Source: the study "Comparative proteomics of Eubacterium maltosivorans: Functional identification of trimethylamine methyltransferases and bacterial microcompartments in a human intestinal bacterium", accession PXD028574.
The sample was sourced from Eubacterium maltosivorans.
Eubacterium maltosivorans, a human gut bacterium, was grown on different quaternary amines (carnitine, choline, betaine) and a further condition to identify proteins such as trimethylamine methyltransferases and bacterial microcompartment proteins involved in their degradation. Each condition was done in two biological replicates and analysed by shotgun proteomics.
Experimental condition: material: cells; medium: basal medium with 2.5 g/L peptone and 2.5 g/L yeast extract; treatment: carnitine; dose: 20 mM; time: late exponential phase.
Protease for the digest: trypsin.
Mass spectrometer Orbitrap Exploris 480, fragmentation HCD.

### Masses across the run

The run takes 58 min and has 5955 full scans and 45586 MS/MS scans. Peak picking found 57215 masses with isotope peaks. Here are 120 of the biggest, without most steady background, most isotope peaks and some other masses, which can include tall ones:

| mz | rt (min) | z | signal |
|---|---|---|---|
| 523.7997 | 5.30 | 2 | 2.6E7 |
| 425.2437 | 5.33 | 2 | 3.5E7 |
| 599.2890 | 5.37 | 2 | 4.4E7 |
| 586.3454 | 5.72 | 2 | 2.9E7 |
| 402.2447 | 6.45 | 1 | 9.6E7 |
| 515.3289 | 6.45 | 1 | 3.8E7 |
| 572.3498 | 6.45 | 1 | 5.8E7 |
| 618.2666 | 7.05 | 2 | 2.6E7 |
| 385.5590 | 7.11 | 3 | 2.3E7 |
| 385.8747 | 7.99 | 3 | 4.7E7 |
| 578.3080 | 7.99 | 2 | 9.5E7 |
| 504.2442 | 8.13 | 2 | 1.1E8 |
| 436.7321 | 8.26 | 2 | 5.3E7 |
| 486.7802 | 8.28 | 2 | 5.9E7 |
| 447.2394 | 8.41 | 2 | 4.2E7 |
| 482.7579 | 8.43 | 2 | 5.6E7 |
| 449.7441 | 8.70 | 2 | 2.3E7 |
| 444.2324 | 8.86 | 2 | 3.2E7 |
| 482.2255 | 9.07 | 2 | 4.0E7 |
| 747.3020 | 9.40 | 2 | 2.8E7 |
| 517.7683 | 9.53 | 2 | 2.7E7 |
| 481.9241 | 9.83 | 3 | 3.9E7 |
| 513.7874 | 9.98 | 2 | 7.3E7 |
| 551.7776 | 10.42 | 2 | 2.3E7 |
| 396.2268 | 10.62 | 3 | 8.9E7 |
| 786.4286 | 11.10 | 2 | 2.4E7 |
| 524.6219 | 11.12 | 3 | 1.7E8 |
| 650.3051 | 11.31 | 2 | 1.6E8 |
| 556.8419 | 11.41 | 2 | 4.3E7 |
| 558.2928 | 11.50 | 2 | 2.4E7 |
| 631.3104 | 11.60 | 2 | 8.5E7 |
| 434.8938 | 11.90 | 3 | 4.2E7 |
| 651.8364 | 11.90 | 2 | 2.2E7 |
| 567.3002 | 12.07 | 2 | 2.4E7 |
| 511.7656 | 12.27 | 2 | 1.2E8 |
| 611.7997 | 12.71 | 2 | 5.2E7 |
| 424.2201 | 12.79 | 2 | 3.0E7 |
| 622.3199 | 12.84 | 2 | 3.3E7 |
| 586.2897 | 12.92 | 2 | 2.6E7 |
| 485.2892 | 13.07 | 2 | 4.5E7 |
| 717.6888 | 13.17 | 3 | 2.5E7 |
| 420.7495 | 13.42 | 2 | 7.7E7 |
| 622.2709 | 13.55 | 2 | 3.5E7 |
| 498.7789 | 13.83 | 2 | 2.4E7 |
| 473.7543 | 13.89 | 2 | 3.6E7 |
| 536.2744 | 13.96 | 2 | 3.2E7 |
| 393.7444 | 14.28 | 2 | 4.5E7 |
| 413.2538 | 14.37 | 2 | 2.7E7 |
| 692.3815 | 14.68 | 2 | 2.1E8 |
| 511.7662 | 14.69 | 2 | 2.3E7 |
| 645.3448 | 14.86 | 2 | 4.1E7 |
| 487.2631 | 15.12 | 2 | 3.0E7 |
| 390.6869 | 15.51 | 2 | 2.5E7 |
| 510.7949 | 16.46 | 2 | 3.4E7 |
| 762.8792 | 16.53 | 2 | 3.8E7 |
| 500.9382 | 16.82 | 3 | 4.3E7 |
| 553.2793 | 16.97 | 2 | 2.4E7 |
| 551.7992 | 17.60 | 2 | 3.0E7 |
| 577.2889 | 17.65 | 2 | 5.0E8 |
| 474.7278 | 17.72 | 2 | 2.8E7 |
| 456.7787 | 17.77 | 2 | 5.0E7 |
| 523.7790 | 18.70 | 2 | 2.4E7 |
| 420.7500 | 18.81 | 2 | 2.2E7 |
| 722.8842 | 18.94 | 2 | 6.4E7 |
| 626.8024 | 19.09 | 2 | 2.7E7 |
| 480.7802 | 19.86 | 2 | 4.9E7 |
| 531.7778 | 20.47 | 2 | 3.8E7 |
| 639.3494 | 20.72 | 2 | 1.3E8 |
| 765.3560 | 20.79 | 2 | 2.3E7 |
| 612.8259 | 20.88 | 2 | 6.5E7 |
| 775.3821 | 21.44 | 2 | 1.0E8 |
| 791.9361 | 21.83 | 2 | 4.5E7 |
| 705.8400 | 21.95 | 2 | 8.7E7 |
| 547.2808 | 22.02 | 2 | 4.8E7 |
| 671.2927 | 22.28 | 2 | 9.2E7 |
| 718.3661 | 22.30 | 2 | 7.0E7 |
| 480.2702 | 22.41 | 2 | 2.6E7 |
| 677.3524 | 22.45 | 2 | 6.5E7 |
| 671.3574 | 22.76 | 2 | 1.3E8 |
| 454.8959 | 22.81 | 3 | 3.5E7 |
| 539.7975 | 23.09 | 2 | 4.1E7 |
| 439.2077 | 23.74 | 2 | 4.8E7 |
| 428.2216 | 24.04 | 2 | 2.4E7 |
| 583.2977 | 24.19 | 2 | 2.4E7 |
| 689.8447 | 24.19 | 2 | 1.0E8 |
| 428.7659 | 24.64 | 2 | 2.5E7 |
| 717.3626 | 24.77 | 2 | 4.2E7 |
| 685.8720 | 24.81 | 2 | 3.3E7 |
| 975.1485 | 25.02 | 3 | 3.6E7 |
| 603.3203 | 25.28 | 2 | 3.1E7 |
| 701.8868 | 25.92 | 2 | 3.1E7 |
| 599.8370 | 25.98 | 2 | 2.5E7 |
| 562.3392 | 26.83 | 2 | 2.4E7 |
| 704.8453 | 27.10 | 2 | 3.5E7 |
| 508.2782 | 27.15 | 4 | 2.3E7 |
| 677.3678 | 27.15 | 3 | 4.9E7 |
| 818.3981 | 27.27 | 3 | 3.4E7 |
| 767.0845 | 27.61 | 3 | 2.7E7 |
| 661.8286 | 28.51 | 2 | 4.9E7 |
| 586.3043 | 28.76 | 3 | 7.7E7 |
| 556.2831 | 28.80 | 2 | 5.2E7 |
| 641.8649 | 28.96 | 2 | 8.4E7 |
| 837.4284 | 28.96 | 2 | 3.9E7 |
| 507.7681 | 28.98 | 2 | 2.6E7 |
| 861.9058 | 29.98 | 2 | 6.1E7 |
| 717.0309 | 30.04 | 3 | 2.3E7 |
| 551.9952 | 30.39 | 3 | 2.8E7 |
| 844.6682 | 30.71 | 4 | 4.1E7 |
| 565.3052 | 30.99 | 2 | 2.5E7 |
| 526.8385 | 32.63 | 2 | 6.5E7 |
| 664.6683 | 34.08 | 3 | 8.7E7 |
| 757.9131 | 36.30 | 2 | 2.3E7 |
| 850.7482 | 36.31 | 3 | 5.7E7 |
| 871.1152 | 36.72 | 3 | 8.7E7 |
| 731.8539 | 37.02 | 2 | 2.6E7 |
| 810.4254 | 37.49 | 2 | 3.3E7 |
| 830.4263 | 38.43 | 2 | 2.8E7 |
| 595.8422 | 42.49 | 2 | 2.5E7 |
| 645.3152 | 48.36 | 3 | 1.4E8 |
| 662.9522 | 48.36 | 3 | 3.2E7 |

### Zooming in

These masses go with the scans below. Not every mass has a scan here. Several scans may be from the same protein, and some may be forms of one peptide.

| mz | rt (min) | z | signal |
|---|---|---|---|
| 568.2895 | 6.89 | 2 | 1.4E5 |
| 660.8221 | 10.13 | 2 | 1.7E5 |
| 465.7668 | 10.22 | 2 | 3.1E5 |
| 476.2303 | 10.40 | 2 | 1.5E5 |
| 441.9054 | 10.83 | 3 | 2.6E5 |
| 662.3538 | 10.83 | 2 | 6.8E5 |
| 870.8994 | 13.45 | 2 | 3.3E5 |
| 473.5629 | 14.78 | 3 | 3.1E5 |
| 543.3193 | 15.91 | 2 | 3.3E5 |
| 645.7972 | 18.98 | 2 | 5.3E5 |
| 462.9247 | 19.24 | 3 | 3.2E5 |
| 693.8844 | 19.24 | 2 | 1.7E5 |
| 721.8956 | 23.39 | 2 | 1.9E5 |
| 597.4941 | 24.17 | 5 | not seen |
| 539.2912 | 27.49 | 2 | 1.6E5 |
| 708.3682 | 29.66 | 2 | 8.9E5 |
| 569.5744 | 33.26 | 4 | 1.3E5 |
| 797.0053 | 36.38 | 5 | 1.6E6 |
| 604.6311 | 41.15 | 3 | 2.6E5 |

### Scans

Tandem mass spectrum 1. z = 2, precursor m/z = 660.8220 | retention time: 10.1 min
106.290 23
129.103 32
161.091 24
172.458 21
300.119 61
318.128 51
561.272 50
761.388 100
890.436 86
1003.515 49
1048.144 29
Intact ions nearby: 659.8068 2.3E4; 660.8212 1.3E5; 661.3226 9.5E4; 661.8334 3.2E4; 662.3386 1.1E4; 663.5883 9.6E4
Putative peptide: TSELEVTGNTNR [very likely, 90%]
Source protein: DNA gyrase subunit B (gyrB, A0A4V1GM70)
Fragment ions:
161.091: a2
300.119: b3-H2O
318.128: b3
561.272: y5
761.388: y7
890.436: y8
1003.515: y9

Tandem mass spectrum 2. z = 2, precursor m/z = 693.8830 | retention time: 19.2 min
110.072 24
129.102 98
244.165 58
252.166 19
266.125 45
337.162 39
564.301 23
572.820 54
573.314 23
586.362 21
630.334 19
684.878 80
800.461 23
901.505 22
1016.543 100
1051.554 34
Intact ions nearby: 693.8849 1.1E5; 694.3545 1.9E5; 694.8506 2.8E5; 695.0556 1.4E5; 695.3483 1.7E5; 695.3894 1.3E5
Putative peptide: ELKDTDVQILGR [very likely, 90%]
Source protein: LexA repressor (lexA, A0A4V1GLN6)
Fragment ions:
564.301: y10-NH3++
572.820: y10++
586.362: y5
684.878: precursor-H2O++
800.461: y7
901.505: y8
1016.543: y9

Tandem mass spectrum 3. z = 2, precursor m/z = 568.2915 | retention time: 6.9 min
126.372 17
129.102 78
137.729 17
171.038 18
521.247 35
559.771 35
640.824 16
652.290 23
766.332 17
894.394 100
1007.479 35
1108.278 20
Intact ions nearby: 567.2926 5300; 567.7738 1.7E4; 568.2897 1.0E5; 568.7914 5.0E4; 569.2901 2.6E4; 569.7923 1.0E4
Putative peptide: KIQNMGGTMR [near certain, 99%]
Source protein: CTP synthase (pyrG, A0A4P9CAG8)
Fragment ions:
521.247: y5
559.771: precursor-NH3++
652.290: y6
766.332: y7
894.394: y8
1007.479: y9

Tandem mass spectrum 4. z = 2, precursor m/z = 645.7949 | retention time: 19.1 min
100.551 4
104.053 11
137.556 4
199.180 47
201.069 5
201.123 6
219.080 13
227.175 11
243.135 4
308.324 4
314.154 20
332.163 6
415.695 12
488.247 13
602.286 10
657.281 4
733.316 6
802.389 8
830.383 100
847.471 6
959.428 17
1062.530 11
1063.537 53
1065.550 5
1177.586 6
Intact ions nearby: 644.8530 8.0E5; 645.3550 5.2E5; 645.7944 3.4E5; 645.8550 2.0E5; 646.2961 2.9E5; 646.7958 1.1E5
Putative peptide: MSLEPMNPSER [near certain, 99%]
Source protein: RNA-binding protein KhpB (khpB, A0A4P9C9I8)
Fragment ions:
104.053: immonium M
201.069: b2-H2O
201.123: SL internal
219.080: b2
243.135: LE internal
314.154: b3-H2O
332.163: b3
415.695: y7++
488.247: y4
602.286: y5
830.383: y7
959.428: y8

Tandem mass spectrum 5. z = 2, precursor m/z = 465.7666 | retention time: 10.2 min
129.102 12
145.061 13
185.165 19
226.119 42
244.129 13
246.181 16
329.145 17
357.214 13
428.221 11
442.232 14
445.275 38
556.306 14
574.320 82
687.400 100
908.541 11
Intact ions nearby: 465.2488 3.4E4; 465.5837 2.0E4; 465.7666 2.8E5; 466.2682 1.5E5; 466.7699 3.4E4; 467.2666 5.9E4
Putative peptide: GSVIEAQVK [near certain, 99%]
Source protein: Translation initiation factor IF-2 (infB, A0A2A5TGH2)
Fragment ions:
129.102: y1-H2O
145.061: b2
226.119: b3-H2O
244.129: b3
246.181: y2
329.145: EAQ internal
357.214: b4
442.232: IEAQ internal
445.275: y4
556.306: y5-H2O
574.320: y5
687.400: y6

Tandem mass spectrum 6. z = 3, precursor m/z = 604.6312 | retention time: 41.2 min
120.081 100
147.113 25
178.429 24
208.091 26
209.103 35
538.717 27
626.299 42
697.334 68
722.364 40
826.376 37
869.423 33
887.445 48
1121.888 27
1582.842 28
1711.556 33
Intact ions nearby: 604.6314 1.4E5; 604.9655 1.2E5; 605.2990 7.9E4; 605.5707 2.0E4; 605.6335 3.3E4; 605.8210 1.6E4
Putative peptide: AHPLFSSFVEAAMNYK [very likely, 90%]
Source protein: CTP synthase (pyrG, A0A4P9CAG8)
Fragment ions:
120.081: immonium F
147.113: y1
209.103: b2
626.299: y5
697.334: y6
722.364: b7-H2O
826.376: y7
869.423: b8-H2O
887.445: b8

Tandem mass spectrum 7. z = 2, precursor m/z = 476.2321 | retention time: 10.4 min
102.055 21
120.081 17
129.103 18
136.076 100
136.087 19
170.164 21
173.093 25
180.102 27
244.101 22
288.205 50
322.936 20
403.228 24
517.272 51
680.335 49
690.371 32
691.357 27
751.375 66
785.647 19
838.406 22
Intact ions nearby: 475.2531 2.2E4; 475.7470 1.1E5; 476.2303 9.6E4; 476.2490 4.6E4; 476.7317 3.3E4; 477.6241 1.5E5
Putative peptide: EAAYNDLR [near certain, 99%]
Source protein: Class I SAM-dependent methyltransferase (CPZ25_010120, A0A4V1GM11)
Fragment ions:
102.055: a1
136.076: immonium Y
173.093: a2
288.205: y2
403.228: y3
517.272: y4
680.335: y5
751.375: y6

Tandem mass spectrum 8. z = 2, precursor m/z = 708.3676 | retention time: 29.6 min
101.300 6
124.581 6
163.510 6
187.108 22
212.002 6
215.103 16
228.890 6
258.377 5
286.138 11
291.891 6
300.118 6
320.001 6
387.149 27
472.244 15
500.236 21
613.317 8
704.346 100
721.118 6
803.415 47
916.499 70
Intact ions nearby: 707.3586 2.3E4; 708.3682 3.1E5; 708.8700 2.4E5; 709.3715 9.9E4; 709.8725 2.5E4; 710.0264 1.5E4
Putative peptide: DVDGIIVPGGFGNR [very likely, 90%]
Source protein: CTP synthase (pyrG, A0A4P9CAG8)
Fragment ions:
187.108: a2
215.103: b2
286.138: DGI internal
387.149: b4
500.236: b5
613.317: b6
704.346: y7
803.415: y8
916.499: y9

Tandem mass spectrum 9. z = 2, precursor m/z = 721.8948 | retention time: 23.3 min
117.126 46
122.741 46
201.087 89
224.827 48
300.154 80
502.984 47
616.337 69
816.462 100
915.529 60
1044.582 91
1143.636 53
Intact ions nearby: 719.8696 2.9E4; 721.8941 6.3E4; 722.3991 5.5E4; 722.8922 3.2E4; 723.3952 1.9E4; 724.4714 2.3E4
Putative peptide: EAVVEVTVLNNAGK [very likely, 90%]
Source protein: RNA-binding protein KhpB (khpB, A0A4P9C9I8)
Fragment ions:
201.087: b2
300.154: b3
616.337: y6
816.462: y8
915.529: y9
1044.582: y10
1143.636: y11

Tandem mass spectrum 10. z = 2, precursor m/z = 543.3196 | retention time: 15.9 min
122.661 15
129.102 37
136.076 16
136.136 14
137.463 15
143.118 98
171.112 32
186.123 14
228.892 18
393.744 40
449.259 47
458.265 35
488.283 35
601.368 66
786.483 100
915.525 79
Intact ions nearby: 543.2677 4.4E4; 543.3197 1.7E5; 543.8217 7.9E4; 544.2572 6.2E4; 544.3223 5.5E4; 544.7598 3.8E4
Putative peptide: GIEGKIEAIR [very likely, 90%]
Source protein: CTP synthase (pyrG, A0A4P9CAG8)
Fragment ions:
143.118: a2
171.112: b2
186.123: GK internal
393.744: y7++
449.259: y8-H2O++
458.265: y8++
488.283: y4
601.368: y5
786.483: y7
915.525: y8

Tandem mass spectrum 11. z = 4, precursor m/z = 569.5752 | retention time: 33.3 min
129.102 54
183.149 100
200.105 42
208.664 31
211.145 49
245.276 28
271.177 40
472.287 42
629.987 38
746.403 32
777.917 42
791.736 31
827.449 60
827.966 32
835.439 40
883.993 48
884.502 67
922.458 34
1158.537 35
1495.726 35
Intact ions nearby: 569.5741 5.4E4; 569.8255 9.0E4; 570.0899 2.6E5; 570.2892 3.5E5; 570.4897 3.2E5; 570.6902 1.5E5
Putative peptide: AAGVPIIVAINKIDKEGANPER [toss-up, 60%]
Source protein: Translation initiation factor IF-2 (infB, A0A2A5TGH2), if the peptide is right
Fragment ions:
200.105: b3
777.917: y14++
827.449: y15++
883.993: y16++
884.502: y16++ isotope

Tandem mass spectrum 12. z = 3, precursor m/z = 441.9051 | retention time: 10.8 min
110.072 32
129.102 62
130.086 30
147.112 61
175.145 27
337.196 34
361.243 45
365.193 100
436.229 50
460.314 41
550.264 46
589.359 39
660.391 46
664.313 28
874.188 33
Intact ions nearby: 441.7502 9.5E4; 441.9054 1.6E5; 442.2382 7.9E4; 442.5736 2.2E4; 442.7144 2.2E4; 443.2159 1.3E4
Putative peptide: HGGIANNAEVTIK [near certain, 99%]
Source protein: CTP synthase (pyrG, A0A4P9CAG8)
Fragment ions:
110.072: immonium H
129.102: y1-H2O
130.086: y1-NH3
147.112: y1
337.196: a4
361.243: y3
365.193: b4
436.229: b5
460.314: y4
550.264: b6
589.359: y5
660.391: y6
664.313: b7

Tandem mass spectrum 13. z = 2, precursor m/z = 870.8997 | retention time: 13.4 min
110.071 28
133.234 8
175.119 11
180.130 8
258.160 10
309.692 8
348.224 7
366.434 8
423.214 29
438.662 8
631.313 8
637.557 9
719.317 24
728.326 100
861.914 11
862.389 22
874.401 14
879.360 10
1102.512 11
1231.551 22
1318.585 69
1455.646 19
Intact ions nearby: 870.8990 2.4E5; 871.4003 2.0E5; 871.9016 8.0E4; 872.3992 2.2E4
Putative peptide: WVHSEDLNEQNVDR [near certain, 99%]
Source protein: CTP synthase (pyrG, A0A4P9CAG8)
Fragment ions:
110.071: immonium H
175.119: y1
258.160: a2
423.214: b3
631.313: y5
719.317: y12-H2O++
728.326: y12++
862.389: precursor-NH3++
874.401: y7
1102.512: y9
1231.551: y10
1318.585: y11
1455.646: y12

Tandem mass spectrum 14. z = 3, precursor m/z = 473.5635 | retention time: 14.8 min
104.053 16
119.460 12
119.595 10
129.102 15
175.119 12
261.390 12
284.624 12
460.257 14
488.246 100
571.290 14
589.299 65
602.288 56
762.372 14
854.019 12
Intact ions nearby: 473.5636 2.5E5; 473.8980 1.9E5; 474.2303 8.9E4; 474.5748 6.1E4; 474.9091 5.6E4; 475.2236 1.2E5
Compared with scan 4, the neutral mass is about 128.09 Da heavier. The peaks in common include scan 4's y4 and y5. Shifted by that mass: that scan's b3 to 460.257 (b4 here).
Putative peptide: KMSLEPMNPSER [very likely, 90%]
Source protein: RNA-binding protein KhpB (khpB, A0A4P9C9I8)
Fragment ions:
104.053: immonium M
175.119: y1
460.257: b4
488.246: y4
571.290: b5-H2O
589.299: b5
602.288: y5

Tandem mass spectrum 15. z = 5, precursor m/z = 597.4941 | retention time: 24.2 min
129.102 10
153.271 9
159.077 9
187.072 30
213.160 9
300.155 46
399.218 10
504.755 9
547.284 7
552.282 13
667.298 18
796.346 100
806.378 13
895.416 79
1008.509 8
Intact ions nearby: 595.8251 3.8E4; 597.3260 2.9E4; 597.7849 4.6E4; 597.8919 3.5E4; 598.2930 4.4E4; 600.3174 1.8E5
Putative peptide: unidentified

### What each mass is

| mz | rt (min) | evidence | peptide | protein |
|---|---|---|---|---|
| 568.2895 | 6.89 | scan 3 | KIQNMGGTMR | pyrG |
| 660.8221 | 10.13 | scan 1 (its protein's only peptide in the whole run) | TSELEVTGNTNR | gyrB (rests on one peptide) |
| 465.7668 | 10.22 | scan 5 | GSVIEAQVK | infB |
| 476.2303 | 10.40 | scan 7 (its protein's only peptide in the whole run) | EAAYNDLR | Class I SAM-dependent methyltransferase (A0A4V1GM11) (rests on one peptide) |
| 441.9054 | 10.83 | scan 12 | HGGIANNAEVTIK | pyrG |
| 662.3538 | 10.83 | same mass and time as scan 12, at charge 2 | HGGIANNAEVTIK | pyrG |
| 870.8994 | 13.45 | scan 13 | WVHSEDLNEQNVDR | pyrG |
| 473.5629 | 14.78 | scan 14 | KMSLEPMNPSER | khpB |
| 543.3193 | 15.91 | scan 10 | GIEGKIEAIR | pyrG |
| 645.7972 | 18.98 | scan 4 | MSLEPMNPSER | khpB |
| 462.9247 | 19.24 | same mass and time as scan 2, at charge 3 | ELKDTDVQILGR | lexA |
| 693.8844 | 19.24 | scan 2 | ELKDTDVQILGR | lexA |
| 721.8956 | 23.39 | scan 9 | EAVVEVTVLNNAGK | khpB |
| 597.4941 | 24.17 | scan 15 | no label | - |
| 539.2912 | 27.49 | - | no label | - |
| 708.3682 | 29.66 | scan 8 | DVDGIIVPGGFGNR | pyrG |
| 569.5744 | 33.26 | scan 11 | AAGVPIIVAINKIDKEGANPER (uncertain) | infB, if the peptide is right |
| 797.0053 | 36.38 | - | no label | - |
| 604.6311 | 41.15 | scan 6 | AHPLFSSFVEAAMNYK | pyrG |

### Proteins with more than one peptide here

- Scans 3, 6, 8, 10, 12 and 13: 6 peptides of CTP synthase (pyrG, A0A4P9CAG8). These scans cover residues 317-343, 347-370, 425-434 and 520-535 of its 540 residues.
- Scans 4, 9 and 14: 3 peptides of RNA-binding protein KhpB (khpB, A0A4P9C9I8). These scans cover residues 50-63 and 164-175 of its 208 residues.